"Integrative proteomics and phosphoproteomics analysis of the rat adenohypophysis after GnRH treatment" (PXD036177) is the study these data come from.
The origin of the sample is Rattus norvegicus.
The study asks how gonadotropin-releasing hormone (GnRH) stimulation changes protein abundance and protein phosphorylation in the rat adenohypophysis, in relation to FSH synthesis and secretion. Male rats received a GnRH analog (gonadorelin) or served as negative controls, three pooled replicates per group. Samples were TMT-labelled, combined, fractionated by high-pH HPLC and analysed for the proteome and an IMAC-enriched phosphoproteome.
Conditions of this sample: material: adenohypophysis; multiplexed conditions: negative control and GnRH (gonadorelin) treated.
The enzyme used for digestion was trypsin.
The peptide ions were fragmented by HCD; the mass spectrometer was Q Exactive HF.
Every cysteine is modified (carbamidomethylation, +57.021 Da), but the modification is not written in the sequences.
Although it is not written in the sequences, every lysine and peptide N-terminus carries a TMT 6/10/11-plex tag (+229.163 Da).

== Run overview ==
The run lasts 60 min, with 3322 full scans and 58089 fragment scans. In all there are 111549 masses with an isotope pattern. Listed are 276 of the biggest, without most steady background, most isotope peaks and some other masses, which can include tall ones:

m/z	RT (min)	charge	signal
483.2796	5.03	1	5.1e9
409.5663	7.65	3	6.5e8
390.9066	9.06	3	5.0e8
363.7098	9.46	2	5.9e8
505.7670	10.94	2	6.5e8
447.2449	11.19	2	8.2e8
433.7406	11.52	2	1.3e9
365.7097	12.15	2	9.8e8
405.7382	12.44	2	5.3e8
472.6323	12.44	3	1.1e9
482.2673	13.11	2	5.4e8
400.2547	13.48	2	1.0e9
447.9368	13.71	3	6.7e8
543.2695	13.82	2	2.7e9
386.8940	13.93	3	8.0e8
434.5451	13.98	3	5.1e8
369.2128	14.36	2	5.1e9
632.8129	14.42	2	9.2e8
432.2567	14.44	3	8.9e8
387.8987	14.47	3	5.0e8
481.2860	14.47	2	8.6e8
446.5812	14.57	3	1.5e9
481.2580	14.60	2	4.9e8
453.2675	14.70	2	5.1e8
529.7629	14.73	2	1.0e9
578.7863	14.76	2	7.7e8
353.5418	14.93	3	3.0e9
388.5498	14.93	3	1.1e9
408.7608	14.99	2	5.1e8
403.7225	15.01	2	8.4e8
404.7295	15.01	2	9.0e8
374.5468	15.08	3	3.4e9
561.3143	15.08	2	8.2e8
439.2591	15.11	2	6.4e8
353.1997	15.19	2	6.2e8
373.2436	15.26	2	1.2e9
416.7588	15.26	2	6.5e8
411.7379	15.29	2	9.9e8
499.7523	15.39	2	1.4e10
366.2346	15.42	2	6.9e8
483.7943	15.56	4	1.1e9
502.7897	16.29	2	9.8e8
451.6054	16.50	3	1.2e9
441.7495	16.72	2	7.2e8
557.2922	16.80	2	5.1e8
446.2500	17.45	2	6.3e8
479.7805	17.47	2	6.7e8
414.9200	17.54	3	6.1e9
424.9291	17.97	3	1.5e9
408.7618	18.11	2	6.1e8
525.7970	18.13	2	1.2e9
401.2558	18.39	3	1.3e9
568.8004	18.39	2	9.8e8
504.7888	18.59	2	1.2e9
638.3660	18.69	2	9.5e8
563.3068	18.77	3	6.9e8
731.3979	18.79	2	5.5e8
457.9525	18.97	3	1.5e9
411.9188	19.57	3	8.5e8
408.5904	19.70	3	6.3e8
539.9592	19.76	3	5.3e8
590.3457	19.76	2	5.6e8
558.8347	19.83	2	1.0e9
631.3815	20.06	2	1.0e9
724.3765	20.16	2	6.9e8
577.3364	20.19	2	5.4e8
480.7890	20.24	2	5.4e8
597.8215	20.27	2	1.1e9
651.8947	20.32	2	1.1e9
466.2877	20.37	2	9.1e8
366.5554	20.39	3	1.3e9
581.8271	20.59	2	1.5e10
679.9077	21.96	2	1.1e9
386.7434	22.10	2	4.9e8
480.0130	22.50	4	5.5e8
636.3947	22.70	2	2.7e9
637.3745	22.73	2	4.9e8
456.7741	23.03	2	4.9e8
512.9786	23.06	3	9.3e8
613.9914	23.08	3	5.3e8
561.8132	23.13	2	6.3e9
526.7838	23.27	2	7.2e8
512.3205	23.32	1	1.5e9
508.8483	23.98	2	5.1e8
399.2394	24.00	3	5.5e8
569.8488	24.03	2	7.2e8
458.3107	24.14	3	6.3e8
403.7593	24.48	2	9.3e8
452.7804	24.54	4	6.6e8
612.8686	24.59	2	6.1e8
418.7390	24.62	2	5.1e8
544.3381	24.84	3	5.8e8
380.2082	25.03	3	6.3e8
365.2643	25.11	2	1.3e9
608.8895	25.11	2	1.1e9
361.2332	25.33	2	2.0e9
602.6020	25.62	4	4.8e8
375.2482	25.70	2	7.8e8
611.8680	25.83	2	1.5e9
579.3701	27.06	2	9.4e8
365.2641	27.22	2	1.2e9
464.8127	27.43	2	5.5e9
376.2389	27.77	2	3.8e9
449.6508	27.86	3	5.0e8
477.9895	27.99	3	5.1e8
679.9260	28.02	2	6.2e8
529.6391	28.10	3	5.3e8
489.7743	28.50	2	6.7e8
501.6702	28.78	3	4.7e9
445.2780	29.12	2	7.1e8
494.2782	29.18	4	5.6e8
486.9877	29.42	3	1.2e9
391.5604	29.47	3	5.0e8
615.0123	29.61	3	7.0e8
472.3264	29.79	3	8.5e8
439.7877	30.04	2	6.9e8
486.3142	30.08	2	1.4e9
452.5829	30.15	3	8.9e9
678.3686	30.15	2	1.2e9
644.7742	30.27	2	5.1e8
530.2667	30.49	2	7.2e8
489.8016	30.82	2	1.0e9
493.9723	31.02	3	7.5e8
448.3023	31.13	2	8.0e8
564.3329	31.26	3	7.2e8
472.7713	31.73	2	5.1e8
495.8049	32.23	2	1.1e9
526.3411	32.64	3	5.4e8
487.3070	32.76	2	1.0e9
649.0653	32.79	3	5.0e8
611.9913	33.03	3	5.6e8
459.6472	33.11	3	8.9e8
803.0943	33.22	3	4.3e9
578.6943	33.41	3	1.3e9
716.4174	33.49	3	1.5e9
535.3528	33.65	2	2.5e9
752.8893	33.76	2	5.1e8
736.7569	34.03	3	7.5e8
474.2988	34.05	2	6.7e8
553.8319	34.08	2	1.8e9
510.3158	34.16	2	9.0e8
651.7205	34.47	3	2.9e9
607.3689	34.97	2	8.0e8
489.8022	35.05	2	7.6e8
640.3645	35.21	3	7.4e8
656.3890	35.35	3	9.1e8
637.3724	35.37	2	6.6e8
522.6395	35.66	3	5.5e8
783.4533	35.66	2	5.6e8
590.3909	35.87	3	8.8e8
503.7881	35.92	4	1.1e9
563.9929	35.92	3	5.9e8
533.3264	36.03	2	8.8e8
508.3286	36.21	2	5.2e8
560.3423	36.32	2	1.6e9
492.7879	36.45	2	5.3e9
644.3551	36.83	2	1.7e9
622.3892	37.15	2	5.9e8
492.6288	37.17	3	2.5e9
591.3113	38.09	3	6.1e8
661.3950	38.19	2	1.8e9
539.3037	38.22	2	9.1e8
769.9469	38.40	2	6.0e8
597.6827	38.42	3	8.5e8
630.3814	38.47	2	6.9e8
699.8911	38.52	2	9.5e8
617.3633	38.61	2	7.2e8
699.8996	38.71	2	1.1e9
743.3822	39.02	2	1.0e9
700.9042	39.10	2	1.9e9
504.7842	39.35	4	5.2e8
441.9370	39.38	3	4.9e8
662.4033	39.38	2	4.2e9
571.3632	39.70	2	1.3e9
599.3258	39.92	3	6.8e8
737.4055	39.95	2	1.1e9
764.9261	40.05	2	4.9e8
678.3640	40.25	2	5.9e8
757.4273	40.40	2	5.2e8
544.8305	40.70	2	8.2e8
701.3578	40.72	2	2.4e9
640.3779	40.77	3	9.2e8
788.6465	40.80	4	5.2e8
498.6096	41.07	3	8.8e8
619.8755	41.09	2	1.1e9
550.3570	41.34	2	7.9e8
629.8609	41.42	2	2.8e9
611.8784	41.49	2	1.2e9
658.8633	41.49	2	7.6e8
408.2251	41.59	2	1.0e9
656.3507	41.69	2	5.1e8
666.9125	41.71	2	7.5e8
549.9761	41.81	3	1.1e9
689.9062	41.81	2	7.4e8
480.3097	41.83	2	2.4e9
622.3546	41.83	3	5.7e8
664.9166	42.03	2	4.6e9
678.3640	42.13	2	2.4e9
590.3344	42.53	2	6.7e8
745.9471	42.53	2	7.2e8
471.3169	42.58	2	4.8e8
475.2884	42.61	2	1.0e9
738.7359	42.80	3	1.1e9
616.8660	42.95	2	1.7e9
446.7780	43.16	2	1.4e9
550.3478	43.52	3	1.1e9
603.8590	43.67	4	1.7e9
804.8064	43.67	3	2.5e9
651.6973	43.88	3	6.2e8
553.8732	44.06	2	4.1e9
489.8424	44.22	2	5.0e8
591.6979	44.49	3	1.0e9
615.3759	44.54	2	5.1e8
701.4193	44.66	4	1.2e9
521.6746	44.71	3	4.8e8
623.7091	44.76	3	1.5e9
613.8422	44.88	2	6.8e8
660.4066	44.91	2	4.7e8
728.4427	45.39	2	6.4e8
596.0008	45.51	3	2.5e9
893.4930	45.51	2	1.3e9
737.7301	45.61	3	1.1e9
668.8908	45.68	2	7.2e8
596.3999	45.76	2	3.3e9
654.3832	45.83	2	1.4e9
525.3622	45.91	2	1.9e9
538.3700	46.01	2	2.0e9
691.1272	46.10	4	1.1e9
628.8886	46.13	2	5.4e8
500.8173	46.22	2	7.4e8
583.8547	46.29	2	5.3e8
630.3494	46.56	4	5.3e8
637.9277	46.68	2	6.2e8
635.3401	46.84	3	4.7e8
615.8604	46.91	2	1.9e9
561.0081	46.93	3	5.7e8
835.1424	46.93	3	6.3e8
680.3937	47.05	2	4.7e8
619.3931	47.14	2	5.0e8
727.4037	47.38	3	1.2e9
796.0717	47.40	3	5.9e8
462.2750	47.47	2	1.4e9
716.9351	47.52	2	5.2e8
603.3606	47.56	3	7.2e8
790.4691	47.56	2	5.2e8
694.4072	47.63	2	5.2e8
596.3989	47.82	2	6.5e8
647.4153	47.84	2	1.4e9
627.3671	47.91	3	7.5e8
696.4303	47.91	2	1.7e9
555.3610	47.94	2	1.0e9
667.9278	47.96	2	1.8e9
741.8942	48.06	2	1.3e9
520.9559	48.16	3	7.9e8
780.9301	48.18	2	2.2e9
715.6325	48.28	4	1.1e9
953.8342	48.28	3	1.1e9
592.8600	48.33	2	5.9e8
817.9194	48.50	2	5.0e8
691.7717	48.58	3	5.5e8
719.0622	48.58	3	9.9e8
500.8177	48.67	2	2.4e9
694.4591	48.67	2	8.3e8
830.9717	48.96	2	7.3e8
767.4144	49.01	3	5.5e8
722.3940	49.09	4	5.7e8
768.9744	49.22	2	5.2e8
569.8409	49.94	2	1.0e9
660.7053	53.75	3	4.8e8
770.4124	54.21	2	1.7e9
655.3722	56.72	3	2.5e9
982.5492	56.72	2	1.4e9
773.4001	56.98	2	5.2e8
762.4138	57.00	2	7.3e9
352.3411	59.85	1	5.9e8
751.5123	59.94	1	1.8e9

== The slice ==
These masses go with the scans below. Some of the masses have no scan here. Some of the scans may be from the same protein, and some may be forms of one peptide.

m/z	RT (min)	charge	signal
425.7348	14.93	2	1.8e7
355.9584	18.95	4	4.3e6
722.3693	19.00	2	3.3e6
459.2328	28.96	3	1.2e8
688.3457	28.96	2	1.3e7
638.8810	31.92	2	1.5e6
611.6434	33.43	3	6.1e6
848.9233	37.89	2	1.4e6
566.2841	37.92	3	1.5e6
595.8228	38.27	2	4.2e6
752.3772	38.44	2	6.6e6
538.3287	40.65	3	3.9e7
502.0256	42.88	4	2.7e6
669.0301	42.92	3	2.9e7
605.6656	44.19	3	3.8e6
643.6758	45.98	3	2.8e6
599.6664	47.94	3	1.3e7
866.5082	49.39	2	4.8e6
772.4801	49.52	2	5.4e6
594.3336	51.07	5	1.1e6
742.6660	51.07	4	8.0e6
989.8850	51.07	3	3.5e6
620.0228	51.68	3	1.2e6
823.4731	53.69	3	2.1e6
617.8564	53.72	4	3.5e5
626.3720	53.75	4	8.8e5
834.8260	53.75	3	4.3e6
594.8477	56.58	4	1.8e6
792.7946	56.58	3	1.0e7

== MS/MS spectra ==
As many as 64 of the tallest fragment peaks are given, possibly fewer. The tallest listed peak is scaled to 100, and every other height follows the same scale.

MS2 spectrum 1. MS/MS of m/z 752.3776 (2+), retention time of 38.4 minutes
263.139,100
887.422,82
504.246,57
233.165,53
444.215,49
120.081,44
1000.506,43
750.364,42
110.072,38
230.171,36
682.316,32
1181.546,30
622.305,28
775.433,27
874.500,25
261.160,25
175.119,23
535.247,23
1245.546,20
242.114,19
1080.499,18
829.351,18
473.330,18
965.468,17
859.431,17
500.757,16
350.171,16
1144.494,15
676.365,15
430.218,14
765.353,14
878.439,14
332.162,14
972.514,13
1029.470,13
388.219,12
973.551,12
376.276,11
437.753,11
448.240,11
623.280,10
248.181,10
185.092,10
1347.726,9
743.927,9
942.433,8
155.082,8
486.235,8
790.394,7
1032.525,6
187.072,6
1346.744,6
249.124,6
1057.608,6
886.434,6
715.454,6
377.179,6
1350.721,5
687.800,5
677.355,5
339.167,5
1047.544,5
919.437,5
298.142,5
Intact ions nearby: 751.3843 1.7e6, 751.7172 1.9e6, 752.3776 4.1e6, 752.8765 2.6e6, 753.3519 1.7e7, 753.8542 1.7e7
Matched peaks:
y2	263.139
y3	350.171
y5	504.246
b3	622.305
b4	750.364
b5	887.422
b5(2+)	444.215
b6	1000.506
b6(2+)	500.757
y3-18	332.162
y5-18	486.235
a5	859.431
a6	972.514
int(PG)	155.082
int(SP)	185.092
int(PGS)	242.114
int(PGSP)	339.167
imm(H)	110.072
imm(F)	120.081
whole tag	230.171
Leading candidate: YNDQHIPGSPF (confidence 0.99)

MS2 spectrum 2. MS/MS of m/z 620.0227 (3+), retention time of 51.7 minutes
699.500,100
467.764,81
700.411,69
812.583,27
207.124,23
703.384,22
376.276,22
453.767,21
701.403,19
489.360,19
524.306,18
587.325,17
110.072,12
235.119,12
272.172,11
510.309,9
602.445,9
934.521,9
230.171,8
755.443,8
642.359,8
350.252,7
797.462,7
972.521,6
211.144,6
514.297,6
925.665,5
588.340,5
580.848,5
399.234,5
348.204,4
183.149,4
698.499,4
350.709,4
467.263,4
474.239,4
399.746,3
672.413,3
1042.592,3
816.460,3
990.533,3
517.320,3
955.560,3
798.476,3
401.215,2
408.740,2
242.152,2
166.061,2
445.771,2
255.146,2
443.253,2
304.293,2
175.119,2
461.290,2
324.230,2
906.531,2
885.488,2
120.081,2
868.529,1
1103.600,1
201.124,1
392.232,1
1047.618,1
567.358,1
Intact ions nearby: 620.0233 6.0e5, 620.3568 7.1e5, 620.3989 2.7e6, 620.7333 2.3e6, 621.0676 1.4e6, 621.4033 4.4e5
Matched peaks:
y1	175.119
y2	272.172
y3	401.215
y4	514.297
y5	642.359
y6	755.443
y7	868.529
y8	955.560
y9	1042.592
b3	517.320
b5	703.384
b8	990.533
y2-17	255.146
b7-18	885.488
b8-18	972.521
whole tag	230.171
Leading candidate: SSLADISSLLQIEPR (confidence 0.90)
Probably mixed in: DELLPHILPLLK (3+), giving y1 376.276, b2 474.239, y2 489.360, b3 587.325, y3 602.445, y4 699.500, b4 700.411, b5 797.462, y5 812.583, y6 925.665, b6 934.521

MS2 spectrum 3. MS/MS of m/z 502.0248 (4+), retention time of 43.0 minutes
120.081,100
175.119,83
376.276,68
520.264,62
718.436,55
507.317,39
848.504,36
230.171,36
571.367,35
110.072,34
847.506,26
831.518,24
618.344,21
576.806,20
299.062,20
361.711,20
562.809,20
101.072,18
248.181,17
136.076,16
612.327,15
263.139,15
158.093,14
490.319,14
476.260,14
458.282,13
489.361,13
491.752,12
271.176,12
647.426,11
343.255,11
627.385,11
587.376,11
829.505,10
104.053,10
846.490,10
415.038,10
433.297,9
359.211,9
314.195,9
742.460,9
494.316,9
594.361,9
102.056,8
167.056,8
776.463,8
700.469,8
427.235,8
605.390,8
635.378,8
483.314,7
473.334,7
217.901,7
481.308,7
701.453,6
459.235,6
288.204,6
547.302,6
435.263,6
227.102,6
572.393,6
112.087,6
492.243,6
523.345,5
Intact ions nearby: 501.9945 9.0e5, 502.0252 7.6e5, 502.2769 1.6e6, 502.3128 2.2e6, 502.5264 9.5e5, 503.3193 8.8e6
Matched peaks:
y1	376.276
y2	507.317
y3	635.378
b1	343.255
b3	594.361
b4(2+)	361.711
b5(2+)	427.235
b6(2+)	491.752
b7(2+)	520.264
b8(2+)	576.806
b9(2+)	612.327
y3-17	618.344
imm(Q)	101.072
imm(E)	102.056
imm(M)	104.053
imm(H)	110.072
imm(F)	120.081
whole tag	230.171
Leading candidate: LNHQMEGLAFQMK (confidence 0.99)

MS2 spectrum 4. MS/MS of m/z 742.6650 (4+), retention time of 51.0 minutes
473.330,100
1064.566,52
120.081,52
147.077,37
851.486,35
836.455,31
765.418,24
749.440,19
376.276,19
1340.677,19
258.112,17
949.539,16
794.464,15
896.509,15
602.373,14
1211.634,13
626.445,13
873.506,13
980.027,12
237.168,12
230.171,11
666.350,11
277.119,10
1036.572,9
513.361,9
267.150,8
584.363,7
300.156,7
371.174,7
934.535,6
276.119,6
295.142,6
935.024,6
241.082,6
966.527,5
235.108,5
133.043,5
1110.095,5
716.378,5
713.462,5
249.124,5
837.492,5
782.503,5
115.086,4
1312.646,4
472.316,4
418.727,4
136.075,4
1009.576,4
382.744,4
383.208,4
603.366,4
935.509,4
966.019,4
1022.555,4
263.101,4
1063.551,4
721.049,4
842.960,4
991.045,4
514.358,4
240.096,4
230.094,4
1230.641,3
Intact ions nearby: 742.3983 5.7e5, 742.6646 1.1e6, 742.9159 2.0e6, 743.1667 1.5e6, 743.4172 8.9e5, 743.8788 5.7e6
Matched peaks:
y1	376.276
y2	473.330
y2(2+)	237.168
y3	602.373
y4	749.440
y5	896.509
b3	513.361
b4	626.445
b6	873.506
b10(2+)	794.464
b11(2+)	851.486
b13(2+)	980.027
b14(2+)	1036.572
b15(2+)	1110.095
y3-18	584.363
int(FE-28)	249.124
int(FF-28)	267.150
int(FE)	277.119
int(FF)	295.142
int(PCI)	371.174
int(EDKN)	716.378
imm(F)	120.081
imm(C(cam))	133.043
whole tag	230.171
Leading candidate: GLLLSCIEDKNPCIFFEPK (confidence 0.99)

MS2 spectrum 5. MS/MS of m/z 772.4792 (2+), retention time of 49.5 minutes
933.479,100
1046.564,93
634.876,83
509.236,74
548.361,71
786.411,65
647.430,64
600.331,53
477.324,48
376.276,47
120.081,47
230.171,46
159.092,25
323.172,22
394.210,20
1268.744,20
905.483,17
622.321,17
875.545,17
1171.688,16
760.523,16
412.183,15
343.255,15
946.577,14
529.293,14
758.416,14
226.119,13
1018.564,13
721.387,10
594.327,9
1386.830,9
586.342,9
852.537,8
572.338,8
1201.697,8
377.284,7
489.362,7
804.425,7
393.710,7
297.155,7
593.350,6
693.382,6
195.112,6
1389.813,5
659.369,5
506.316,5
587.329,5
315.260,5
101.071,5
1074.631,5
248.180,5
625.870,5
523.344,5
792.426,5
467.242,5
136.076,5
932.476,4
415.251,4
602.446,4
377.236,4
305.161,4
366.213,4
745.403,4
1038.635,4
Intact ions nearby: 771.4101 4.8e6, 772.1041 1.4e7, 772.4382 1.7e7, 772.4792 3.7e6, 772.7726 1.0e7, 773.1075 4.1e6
Matched peaks:
y1	376.276
y2	489.362
y3	602.446
y5	852.537
y7	1038.635
y8	1201.697
b1	343.255
b2	506.316
b3	593.350
a1	315.260
imm(Y)	136.076
whole tag	230.171
Leading candidate: LYSVSYLLK (confidence 0.90)
Probably mixed in: GQNAWFLPPQADIVATK (3+), giving b2 415.251, y2 477.324, b3 529.293, y3 548.361, b4 600.331, y4 647.430, b5 786.411, y6 875.545, b6 933.479, y7 946.577, b7 1046.564, y8 1074.631, y9 1171.688, y10 1268.744

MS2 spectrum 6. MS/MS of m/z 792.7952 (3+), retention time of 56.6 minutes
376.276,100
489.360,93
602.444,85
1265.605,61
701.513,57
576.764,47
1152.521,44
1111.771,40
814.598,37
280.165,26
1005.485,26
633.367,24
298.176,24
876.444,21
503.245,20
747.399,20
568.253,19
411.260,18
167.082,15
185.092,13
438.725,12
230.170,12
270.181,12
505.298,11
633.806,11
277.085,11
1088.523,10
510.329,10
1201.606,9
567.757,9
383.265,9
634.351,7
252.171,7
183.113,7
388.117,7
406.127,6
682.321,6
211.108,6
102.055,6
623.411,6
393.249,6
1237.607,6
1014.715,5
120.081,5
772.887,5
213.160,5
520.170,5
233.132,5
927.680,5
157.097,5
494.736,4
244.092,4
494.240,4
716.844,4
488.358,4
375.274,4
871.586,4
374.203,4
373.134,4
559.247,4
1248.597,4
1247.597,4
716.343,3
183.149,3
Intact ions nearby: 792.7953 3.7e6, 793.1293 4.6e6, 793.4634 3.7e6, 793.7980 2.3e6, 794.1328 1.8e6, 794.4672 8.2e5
Matched peaks:
y1	376.276
y2	489.360
y3	602.444
y4	701.513
y5	814.598
y6	927.680
y7	1014.715
y8	1111.771
b3	505.298
b5	747.399
b6	876.444
b7	1005.485
b8	1152.521
b9	1265.605
b8-64	1088.523
b9-64	1201.606
b9-18	1247.597
a9	1237.607
int(PS-28)	157.097
int(PS-18)	167.082
int(PS)	185.092
int(LV)	213.160
int(NE)	244.092
int(EM[Oxidation])	277.085
int(LPS-18)	280.165
int(LPS)	298.176
int(NEE)	373.134
int(EEM[Oxidation]-18)	388.117
int(EEM[Oxidation])	406.127
int(LPSI)	411.260
int(PSILV)	510.329
int(NEEM[Oxidation])	520.170
int(PSILVL)	623.411
imm(E)	102.055
imm(F)	120.081
whole tag	230.170
b9-18 13C	1248.597
Leading candidate: FGAQNEEM[Oxidation]LPSILVLLK (confidence 0.99)

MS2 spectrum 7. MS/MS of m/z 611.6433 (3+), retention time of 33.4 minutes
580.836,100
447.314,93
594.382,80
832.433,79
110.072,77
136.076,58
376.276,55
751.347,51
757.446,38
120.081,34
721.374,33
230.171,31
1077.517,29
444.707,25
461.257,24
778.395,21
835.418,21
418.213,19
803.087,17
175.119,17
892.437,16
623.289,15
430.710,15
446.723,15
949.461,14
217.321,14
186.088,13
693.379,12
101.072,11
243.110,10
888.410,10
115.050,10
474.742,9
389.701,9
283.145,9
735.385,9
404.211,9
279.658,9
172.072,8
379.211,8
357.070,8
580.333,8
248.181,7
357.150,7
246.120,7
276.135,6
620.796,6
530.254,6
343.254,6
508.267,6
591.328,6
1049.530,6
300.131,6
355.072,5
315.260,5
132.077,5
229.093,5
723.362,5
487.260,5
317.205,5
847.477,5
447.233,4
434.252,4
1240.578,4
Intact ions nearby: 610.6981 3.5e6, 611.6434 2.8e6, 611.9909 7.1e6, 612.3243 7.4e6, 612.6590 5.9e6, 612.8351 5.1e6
Matched peaks:
y1	175.119
y5	591.328
y7	735.385
y8	832.433
b2	508.267
b3	623.289
b4	751.347
b5	888.410
b5(2+)	444.707
int(QHI)	379.211
imm(Q)	101.072
imm(H)	110.072
imm(F)	120.081
imm(Y)	136.076
whole tag	230.171
Leading candidate: YN[Deamidated]DQHIPGSPFTAR (confidence 0.98)

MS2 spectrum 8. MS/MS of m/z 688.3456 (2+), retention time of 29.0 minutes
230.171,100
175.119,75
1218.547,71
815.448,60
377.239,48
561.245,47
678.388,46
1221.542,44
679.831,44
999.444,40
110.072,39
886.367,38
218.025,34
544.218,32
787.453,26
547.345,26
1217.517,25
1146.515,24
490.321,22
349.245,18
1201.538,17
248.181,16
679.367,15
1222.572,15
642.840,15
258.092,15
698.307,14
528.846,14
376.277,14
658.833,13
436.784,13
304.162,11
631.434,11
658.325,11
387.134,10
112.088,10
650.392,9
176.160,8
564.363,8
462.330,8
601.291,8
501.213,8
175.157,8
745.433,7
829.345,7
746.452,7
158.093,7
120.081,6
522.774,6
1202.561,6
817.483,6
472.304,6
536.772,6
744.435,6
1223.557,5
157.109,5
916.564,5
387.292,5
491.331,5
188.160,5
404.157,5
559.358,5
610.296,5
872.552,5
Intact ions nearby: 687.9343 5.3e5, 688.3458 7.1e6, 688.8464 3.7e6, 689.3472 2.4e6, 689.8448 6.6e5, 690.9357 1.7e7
Matched peaks:
y1	175.119
y2	304.162
y4	561.245
y5	698.307
y6	829.345
y7	886.367
y8	999.444
b1	377.239
b2	490.321
b3	547.345
b4	678.388
b5	815.448
b7(2+)	536.772
b8(2+)	601.291
y1-18	157.109
y1-17	158.093
y4-17	544.218
a1	349.245
a2	462.330
a4	650.392
a5	787.453
p-17(2+)	679.831
int(PC)	258.092
int(PCE)	387.134
imm(H)	110.072
imm(R-17)	112.088
imm(F)	120.081
whole tag	230.171
Leading candidate: FLGMHPCER (confidence 0.99)

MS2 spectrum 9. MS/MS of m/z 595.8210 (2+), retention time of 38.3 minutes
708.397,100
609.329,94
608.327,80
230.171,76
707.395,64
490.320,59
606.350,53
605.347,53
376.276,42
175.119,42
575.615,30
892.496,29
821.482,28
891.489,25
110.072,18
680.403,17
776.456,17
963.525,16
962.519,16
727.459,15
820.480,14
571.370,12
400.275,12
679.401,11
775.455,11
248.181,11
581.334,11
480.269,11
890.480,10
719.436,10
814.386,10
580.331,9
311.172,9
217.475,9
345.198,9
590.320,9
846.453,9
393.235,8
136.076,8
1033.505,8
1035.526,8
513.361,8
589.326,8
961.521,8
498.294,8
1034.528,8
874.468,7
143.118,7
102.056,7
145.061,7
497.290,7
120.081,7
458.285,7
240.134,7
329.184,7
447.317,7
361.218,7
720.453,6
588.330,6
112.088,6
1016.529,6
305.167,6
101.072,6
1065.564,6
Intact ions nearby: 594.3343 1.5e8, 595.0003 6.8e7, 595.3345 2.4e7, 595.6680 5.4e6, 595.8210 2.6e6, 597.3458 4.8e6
Matched peaks:
y1	175.119
y7	846.453
b1	345.198
b2	458.285
b3	571.370
b7	1016.529
imm(R-17)	112.088
whole tag	230.171
Leading candidate: DLIWGSDR (confidence 0.90)

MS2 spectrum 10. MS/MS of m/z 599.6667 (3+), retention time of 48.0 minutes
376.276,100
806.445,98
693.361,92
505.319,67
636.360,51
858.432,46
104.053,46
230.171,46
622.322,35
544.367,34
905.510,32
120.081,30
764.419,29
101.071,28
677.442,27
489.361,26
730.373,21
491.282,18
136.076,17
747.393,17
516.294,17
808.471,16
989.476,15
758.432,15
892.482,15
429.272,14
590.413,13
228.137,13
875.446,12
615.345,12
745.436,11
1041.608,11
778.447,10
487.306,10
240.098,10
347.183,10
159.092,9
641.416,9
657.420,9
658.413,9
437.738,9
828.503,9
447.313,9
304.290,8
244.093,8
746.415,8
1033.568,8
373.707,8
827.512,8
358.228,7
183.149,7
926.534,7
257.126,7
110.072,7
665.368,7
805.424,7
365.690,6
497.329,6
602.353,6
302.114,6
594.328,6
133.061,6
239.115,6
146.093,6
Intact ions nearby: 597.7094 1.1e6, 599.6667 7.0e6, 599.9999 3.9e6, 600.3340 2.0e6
Matched peaks:
y1	376.276
y2	505.319
y3	636.360
y4	764.419
y5	892.482
b2	491.282
b3	622.322
b4	693.361
b5	806.445
b6	905.510
b7	1033.568
y2-18	487.306
y4-18	746.415
y4-17	747.393
y4-18(2+)	373.707
y5-17	875.446
y5-18(2+)	437.738
a3	594.328
a4	665.368
a5	778.447
int(VQ)	228.137
int(QQ)	257.126
imm(Q)	101.071
imm(M)	104.053
imm(F)	120.081
whole tag	230.171
Leading candidate: FNMALVQQMEK (confidence 0.99)

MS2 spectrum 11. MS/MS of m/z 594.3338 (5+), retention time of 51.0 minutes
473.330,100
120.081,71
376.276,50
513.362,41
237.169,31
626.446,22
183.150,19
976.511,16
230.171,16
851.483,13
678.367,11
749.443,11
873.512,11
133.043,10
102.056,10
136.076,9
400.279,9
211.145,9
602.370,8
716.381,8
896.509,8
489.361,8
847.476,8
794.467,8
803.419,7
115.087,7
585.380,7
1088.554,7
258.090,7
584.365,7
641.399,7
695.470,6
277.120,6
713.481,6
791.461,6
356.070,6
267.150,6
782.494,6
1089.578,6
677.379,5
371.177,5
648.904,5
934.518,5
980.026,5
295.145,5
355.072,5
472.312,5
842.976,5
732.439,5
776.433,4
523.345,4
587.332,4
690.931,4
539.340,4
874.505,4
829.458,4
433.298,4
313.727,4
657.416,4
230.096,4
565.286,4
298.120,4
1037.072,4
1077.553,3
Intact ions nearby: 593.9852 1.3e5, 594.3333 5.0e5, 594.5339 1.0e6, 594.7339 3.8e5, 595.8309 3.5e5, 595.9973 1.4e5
Same neutral mass as scan 4, at another charge and at about the same time. The peaks in common include that scan's b11(2+), b13(2+), y1, y2, y2(2+), y3, y4 and y5.
Matched peaks:
y1	376.276
y2	473.330
y2(2+)	237.169
y3	602.370
y4	749.443
y5	896.509
b2	400.279
b3	513.362
b4	626.446
b5	713.481
b6	873.512
b10(2+)	794.467
b11(2+)	851.483
b13(2+)	980.026
y3-18	584.365
b5-18	695.470
b11-17(2+)	842.976
int(PC-28)	230.096
int(PC)	258.090
int(FF-28)	267.150
int(FE)	277.120
int(FF)	295.145
int(PCI)	371.177
int(KN)	472.312
int(EDKN)	716.381
imm(E)	102.056
imm(F)	120.081
imm(C(cam))	133.043
whole tag	230.171
Leading candidate: GLLLSCIEDKNPCIFFEPK (confidence 0.99)

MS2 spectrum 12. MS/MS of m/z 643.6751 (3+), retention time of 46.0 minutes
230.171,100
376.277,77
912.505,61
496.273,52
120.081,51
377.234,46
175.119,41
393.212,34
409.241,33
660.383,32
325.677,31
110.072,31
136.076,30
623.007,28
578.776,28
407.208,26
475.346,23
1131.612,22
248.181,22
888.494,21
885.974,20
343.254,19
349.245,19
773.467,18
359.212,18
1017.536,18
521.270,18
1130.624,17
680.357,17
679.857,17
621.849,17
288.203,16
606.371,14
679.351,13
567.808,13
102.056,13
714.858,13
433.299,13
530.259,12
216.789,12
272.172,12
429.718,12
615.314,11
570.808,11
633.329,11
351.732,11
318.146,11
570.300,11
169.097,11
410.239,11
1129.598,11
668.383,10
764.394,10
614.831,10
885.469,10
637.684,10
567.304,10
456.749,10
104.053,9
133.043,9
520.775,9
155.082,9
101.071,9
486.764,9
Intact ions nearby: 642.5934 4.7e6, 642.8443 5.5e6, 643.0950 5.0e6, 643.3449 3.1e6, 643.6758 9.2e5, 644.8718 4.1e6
Matched peaks:
y1	175.119
y2	272.172
y6	660.383
y7	773.467
y8	888.494
y9	1017.536
b1	359.212
b2	496.273
b4(2+)	325.677
b5(2+)	407.208
b7(2+)	521.270
b8(2+)	578.776
int(PGY)	318.146
imm(E)	102.056
imm(H)	110.072
imm(F)	120.081
imm(Y)	136.076
whole tag	230.171
Leading candidate: EHPGYVEDLGAFIPR (confidence 0.99)

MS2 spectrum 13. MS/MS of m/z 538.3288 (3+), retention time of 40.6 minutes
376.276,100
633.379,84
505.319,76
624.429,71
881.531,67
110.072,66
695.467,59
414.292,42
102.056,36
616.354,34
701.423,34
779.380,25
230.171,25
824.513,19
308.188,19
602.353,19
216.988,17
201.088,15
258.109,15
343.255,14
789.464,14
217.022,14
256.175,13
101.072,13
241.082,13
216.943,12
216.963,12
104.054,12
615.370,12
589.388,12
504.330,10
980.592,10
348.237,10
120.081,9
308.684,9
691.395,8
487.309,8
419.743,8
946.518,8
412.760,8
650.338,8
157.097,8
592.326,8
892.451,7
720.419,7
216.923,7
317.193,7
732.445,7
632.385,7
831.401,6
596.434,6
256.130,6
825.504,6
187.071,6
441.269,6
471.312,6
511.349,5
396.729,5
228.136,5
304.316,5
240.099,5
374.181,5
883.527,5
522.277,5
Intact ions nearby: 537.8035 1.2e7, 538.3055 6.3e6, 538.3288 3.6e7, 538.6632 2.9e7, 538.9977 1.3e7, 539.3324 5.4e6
Matched peaks:
y1	376.276
y2	505.319
y3	633.379
y3(2+)	317.193
y4	732.445
y5	789.464
b1	343.255
b2	414.292
b3	511.349
b4	624.429
b5	695.467
b6	824.513
b7	881.531
b8	980.592
y2-18	487.309
y3-18	615.370
y3-17	616.354
y3-18(2+)	308.188
a4	596.434
int(GV)	157.097
int(EG)	187.071
int(AE)	201.088
int(VQ)	228.136
int(QE-18)	240.099
int(QE)	258.109
imm(Q)	101.072
imm(E)	102.056
whole tag	230.171
Leading candidate: LAPLAEGVQEK (confidence 0.99)

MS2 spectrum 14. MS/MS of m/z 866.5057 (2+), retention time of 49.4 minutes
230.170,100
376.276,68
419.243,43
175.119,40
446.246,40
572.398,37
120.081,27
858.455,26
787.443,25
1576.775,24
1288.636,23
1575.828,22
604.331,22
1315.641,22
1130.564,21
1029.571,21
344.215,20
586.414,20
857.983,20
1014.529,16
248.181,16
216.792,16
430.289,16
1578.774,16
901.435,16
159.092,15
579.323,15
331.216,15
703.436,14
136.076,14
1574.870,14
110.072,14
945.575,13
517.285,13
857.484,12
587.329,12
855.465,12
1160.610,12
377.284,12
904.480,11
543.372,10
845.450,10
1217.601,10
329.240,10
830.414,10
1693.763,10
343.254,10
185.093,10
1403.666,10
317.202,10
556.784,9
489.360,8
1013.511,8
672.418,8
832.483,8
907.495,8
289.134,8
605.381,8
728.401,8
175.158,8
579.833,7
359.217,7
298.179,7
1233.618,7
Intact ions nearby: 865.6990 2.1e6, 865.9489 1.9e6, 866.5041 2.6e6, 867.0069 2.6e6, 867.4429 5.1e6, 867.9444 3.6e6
Matched peaks:
y1	376.276
y3	572.398
y4	703.436
y5	832.483
y6	945.575
b1	317.202
b2	430.289
b3	543.372
b4	672.418
b5	787.443
b7	1029.571
b8	1160.610
p-17(2+)	857.983
whole tag	230.170
Leading candidate: SLIEDLEMPVK (confidence 0.99)
Probably mixed in: TDASPEALWDIMR (2+), giving y1 175.119, y3 419.243, b2 446.246, b3 517.285, b6 830.414, b8 1014.529, y9 1130.564, y10 1217.601, y11 1288.636, b10 1315.641, y12 1403.666

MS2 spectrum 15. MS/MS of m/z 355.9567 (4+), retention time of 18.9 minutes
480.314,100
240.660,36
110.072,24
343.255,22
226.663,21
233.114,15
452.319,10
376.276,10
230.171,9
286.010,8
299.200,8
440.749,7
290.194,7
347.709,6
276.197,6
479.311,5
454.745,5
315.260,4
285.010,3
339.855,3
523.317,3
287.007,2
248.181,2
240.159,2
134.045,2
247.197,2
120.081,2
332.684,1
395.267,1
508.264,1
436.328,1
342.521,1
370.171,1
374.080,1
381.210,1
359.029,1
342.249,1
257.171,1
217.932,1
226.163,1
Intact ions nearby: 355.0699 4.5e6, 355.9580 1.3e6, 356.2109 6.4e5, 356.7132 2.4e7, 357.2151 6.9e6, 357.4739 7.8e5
Matched peaks:
y1	376.276
y2(2+)	257.171
b2	508.264
b3(2+)	332.684
b4(2+)	381.210
b5(2+)	454.745
imm(H)	110.072
imm(F)	120.081
whole tag	230.171
Leading candidate: YDRPFHK (confidence 0.90)

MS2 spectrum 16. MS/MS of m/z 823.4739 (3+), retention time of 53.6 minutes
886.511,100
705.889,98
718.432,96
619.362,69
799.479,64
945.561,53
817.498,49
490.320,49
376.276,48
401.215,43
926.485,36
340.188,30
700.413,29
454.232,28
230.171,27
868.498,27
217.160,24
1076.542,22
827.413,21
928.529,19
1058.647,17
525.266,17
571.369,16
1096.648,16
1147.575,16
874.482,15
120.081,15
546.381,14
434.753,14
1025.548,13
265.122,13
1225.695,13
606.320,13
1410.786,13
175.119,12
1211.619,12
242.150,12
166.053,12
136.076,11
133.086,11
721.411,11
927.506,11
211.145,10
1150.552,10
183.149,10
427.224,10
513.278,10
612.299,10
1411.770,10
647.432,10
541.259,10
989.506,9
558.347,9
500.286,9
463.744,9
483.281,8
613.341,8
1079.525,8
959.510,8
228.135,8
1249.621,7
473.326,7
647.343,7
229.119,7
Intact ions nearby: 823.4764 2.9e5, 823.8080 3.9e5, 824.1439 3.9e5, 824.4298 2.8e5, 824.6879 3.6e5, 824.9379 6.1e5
Matched peaks:
y1	376.276
y2	490.320
y3	619.362
y4	718.432
y5	817.498
y6	945.561
y7	1058.647
b3	571.369
b4	700.413
b5	799.479
b6	886.511
b8	1096.648
b9	1225.695
b11	1410.786
y6-17	928.529
b6-18	868.498
int(PL-28)	183.149
int(PL)	211.145
int(QV)	228.135
int(VE)	229.119
int(IQ)	242.150
int(PLE)	340.188
int(PLEN)	454.232
int(PLENA)	525.266
whole tag	230.171
Leading candidate: ELVEVSPLENAIQVVENK (confidence 0.99)

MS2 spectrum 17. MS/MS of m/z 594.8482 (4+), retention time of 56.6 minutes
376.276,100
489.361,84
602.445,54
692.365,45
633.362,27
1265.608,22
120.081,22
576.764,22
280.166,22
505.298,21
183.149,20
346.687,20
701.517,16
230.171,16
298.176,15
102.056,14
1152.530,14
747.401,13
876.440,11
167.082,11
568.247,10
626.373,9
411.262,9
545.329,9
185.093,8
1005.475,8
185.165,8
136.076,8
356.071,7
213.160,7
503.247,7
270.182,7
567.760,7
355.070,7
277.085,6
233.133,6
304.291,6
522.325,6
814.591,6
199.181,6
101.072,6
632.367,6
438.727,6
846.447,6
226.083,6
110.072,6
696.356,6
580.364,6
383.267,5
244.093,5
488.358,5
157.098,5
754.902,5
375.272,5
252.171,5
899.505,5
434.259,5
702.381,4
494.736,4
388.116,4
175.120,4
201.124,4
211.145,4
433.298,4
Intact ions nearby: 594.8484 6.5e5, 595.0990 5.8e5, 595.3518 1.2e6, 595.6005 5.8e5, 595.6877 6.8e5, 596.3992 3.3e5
The same neutral mass as scan 6, at another charge and at about the same time. The peaks in common include scan 6's b7, b8, b9, y1, y2, y3, y4 and y5.
Matched peaks:
y1	376.276
y2	489.361
y3	602.445
y4	701.517
y5	814.591
b2	434.259
b3	505.298
b4	633.362
b5	747.401
b6	876.440
b7	1005.475
b8	1152.530
b9	1265.608
int(PS-28)	157.098
int(PS-18)	167.082
int(LP-28)	183.149
int(PS)	185.093
int(LV-28)	185.165
int(SI)	201.124
int(LP)	211.145
int(LV)	213.160
int(NE-18)	226.083
int(NE)	244.093
int(EM[Oxidation])	277.085
int(LPS-18)	280.166
int(LPS)	298.176
int(LPSI)	411.262
imm(Q)	101.072
imm(E)	102.056
imm(F)	120.081
whole tag	230.171
Leading candidate: FGAQNEEM[Oxidation]LPSILVLLK (confidence 0.99)

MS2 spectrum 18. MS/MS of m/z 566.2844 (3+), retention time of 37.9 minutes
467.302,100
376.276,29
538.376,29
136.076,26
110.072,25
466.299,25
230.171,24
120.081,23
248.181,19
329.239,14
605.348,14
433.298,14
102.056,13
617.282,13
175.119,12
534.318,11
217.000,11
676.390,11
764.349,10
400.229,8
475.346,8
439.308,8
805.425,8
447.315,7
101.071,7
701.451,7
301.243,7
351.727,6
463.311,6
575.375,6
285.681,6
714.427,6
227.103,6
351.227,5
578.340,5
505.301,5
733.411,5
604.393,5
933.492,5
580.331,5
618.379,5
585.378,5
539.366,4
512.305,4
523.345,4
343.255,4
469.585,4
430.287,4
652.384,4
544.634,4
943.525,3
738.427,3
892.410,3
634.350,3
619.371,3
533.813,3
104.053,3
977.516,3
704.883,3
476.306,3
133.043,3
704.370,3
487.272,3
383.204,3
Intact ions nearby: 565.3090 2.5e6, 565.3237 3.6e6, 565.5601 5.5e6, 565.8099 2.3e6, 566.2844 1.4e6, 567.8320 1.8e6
Matched peaks:
y1	175.119
y3	400.229
y5	617.282
y6	764.349
y7	892.410
b1	329.239
b2	476.306
b3	605.348
b4	676.390
b5	805.425
b6	933.492
y3-17	383.204
a1	301.243
imm(Q)	101.071
imm(E)	102.056
imm(F)	120.081
imm(C(cam))	133.043
whole tag	230.171
Leading candidate: VFEAEQFGCPQR (confidence 0.99)

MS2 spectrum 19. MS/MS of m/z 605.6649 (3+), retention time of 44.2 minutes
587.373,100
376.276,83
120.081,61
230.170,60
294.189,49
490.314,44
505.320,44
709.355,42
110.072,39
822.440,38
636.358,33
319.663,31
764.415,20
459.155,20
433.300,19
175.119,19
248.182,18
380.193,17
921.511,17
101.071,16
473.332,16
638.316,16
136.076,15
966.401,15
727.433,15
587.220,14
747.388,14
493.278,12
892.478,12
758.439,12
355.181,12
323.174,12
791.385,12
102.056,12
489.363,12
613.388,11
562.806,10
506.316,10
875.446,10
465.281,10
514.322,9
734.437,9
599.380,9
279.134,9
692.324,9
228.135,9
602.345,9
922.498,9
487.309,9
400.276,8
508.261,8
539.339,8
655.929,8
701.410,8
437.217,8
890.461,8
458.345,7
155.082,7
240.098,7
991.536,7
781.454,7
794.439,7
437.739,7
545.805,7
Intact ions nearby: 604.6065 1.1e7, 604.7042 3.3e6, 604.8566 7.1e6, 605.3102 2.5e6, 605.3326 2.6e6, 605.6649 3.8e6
Matched peaks:
y1	376.276
y2	505.320
y3	636.358
y4	764.415
y5	892.478
y6	991.536
b3	638.316
b4	709.355
b5	822.440
b6	921.511
y2-18	487.309
y4-17	747.388
y5-17	875.446
y5-18(2+)	437.739
b4-17	692.324
b5-64	758.439
a5	794.439
imm(Q)	101.071
imm(E)	102.056
imm(F)	120.081
whole tag	230.170
Leading candidate: FNM[Oxidation]ALVQQMEK picked at isotope +2 (confidence 0.99)

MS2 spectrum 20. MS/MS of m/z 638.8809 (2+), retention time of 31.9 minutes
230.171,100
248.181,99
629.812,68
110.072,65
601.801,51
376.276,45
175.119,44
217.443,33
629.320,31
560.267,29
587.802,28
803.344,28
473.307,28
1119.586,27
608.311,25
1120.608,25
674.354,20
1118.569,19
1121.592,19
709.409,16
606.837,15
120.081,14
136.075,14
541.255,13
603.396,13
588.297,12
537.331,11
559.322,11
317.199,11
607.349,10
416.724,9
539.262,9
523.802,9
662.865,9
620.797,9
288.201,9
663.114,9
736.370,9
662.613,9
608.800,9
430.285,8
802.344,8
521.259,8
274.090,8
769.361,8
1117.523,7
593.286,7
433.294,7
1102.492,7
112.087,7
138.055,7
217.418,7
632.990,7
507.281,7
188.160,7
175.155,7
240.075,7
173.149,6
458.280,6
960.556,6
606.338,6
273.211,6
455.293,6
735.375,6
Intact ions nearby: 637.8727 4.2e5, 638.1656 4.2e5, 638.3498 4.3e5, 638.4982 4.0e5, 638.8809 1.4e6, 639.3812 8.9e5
Matched peaks:
y1	376.276
y3	603.396
y6	960.556
b1	317.199
b2	430.285
b3	559.322
b4	674.354
whole tag	230.171
Leading candidate: SLEDLNK (confidence 0.85); or something unlisted (confidence 0.15)

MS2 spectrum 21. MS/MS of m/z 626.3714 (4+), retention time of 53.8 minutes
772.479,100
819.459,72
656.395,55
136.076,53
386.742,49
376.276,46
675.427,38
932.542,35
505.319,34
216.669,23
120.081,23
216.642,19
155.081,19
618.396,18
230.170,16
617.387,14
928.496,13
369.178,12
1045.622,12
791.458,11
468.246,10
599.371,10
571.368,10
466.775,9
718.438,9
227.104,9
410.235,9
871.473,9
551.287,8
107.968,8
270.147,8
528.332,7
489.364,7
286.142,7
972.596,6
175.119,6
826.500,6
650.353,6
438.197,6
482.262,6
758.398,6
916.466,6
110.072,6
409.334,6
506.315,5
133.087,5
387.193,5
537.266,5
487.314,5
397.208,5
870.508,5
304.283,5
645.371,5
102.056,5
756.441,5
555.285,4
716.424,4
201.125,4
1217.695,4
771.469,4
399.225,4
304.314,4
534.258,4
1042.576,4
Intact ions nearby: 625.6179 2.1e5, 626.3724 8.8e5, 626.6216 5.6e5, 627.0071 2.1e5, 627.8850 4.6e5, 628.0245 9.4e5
Matched peaks:
y1	376.276
y2	505.319
y3	618.396
y4	675.427
y5	772.479
y5(2+)	386.742
y7	972.596
b3	528.332
b4	599.371
b5	656.395
b6	819.459
b7	932.542
b8	1045.622
y2-18	487.314
a6	791.458
int(PG)	155.081
int(TV)	201.125
int(LN[Deamidated]G)	286.142
int(PGLE)	397.208
int(ILN[Deamidated]G)	399.225
imm(E)	102.056
imm(Y)	136.076
whole tag	230.170
Leading candidate: ALNAGYILN[Deamidated]GLTVSIPGLEK (confidence 0.90)

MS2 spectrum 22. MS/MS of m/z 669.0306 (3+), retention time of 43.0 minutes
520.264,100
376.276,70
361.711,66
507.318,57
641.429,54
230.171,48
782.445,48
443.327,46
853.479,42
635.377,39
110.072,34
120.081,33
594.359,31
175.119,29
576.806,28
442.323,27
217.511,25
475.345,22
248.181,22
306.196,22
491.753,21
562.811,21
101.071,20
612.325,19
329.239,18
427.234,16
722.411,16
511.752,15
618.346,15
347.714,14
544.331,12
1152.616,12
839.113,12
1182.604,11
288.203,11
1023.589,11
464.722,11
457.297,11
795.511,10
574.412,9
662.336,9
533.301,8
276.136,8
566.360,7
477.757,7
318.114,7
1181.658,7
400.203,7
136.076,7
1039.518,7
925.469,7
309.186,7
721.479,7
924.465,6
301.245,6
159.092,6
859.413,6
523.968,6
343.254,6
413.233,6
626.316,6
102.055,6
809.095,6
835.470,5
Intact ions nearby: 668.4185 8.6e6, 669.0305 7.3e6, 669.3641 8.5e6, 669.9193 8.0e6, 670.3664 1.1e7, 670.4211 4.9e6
Same neutral mass as scan 3, in a different charge state and at about the same time. Recurring here: scan 3's b5(2+), b6(2+), b7(2+), b8(2+), b9(2+), y1, y2 and y3.
Matched peaks:
y1	376.276
y2	507.318
y3	635.377
y4	782.445
y5	853.479
y7	1023.589
b1	343.254
b2	457.297
b3	594.359
b4	722.411
b4(2+)	361.711
b5(2+)	427.234
b6(2+)	491.753
b7	1039.518
b7(2+)	520.264
b8	1152.616
b8(2+)	576.806
b9(2+)	612.325
y3-17	618.346
b7-17(2+)	511.752
a3	566.360
int(FQ)	276.136
int(MEG)	318.114
imm(Q)	101.071
imm(E)	102.055
imm(H)	110.072
imm(F)	120.081
whole tag	230.171
Leading candidate: LNHQMEGLAFQMK (confidence 0.99)

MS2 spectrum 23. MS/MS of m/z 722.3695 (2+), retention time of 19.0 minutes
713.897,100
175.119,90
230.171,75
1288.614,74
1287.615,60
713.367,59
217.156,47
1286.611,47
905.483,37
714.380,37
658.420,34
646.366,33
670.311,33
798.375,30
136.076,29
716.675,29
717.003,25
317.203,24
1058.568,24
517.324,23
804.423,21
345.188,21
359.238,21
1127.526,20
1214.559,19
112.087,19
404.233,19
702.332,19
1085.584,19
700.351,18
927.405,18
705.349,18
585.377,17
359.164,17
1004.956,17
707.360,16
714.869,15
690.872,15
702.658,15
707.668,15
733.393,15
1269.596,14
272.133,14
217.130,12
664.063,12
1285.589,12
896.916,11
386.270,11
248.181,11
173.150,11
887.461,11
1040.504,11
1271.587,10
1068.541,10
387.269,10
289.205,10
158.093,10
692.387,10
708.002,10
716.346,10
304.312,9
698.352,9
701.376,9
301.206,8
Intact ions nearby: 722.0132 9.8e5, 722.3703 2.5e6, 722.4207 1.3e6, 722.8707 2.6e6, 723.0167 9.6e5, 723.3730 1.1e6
Matched peaks:
y1	175.119
y7	798.375
y8	927.405
y9	1040.504
y10	1127.526
b1	317.203
b2	404.233
b3	517.324
b4	646.366
b5	733.393
b6	804.423
b7	905.483
b8	1068.541
b10	1269.596
y1-17	158.093
y2-17	272.133
y3-17	359.164
b7-18	887.461
a1	289.205
p-18(2+)	713.367
imm(R-17)	112.087
imm(Y)	136.076
whole tag	230.171
Leading candidate: SSLESATYSNR (confidence 0.99)

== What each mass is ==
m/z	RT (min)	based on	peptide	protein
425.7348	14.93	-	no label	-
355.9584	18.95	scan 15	YDRPFHK	Dock3
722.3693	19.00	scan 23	SSLESATYSNR	Tomm34
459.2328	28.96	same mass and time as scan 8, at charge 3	FLGMHPCER	Copg1
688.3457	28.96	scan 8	FLGMHPCER	Copg1
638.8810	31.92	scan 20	SLEDLNK	Apoa4
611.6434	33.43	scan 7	YN[Deamidated]DQHIPGSPFTAR	Flna
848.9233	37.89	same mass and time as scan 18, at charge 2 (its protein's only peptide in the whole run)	VFEAEQFGCPQR	Flcn (rests on one peptide)
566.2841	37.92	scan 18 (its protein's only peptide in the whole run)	VFEAEQFGCPQR	Flcn (rests on one peptide)
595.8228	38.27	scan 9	DLIWGSDR	Armc9
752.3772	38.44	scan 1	YNDQHIPGSPF	Flna
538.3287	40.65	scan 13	LAPLAEGVQEK	Apoa4
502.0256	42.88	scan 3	LNHQMEGLAFQMK	Apoa4
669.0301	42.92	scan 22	LNHQMEGLAFQMK	Apoa4
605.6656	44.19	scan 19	FNM[Oxidation]ALVQQMEK picked at isotope +2	Apoa4
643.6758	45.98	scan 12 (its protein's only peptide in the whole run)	EHPGYVEDLGAFIPR	Chd9 (rests on one peptide)
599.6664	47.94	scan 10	FNMALVQQMEK	Apoa4
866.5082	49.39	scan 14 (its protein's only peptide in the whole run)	SLIEDLEMPVK	Ipo8 (rests on one peptide)
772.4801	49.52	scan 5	LYSVSYLLK	Flna
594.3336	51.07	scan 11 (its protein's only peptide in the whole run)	GLLLSCIEDKNPCIFFEPK	Bckdhb (rests on one peptide)
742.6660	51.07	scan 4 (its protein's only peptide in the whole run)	GLLLSCIEDKNPCIFFEPK	Bckdhb (rests on one peptide)
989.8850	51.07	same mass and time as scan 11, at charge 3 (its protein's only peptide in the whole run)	GLLLSCIEDKNPCIFFEPK	Bckdhb (rests on one peptide)
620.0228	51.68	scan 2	SSLADISSLLQIEPR	Tomm34
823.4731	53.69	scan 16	ELVEVSPLENAIQVVENK	Dock3
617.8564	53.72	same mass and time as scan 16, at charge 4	ELVEVSPLENAIQVVENK	Dock3
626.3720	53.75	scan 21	ALNAGYILN[Deamidated]GLTVSIPGLEK	Copg1
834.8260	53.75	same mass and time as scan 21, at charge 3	ALNAGYILN[Deamidated]GLTVSIPGLEK	Copg1
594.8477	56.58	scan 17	FGAQNEEM[Oxidation]LPSILVLLK	Copg1
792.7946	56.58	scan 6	FGAQNEEM[Oxidation]LPSILVLLK	Copg1

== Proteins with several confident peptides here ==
- Scans 1, 5 and 7: 3 peptides of Filamin A (Flna, A0A8I5ZV49). These scans cover residues 1938-1951 and 2613-2621 of its 2647 residues.
- Scans 2 and 23: 2 peptides of Mitochondrial import receptor subunit TOM34 (Tomm34, Q3KRD5). These scans cover residues 223-233 and 279-293 of its 309 residues.
- Scans 3, 10, 13, 19, 20 and 22: 4 peptides of Apolipoprotein A-IV (Apoa4, P02651). These scans cover residues 223-246, 288-294 and 314-324 of its 391 residues.
- Scans 6, 8, 17 and 21: 3 peptides of Coatomer subunit gamma-1 (Copg1, Q4AEF8). These scans cover residues 498-514, 541-560 and 807-815 of its 874 residues.
- Scans 15 and 16: 2 peptides of Dedicator of cyto-kinesis 3 (Dock3, F1M4N6). These scans cover residues 1456-1462 and 1500-1517 of its 2071 residues.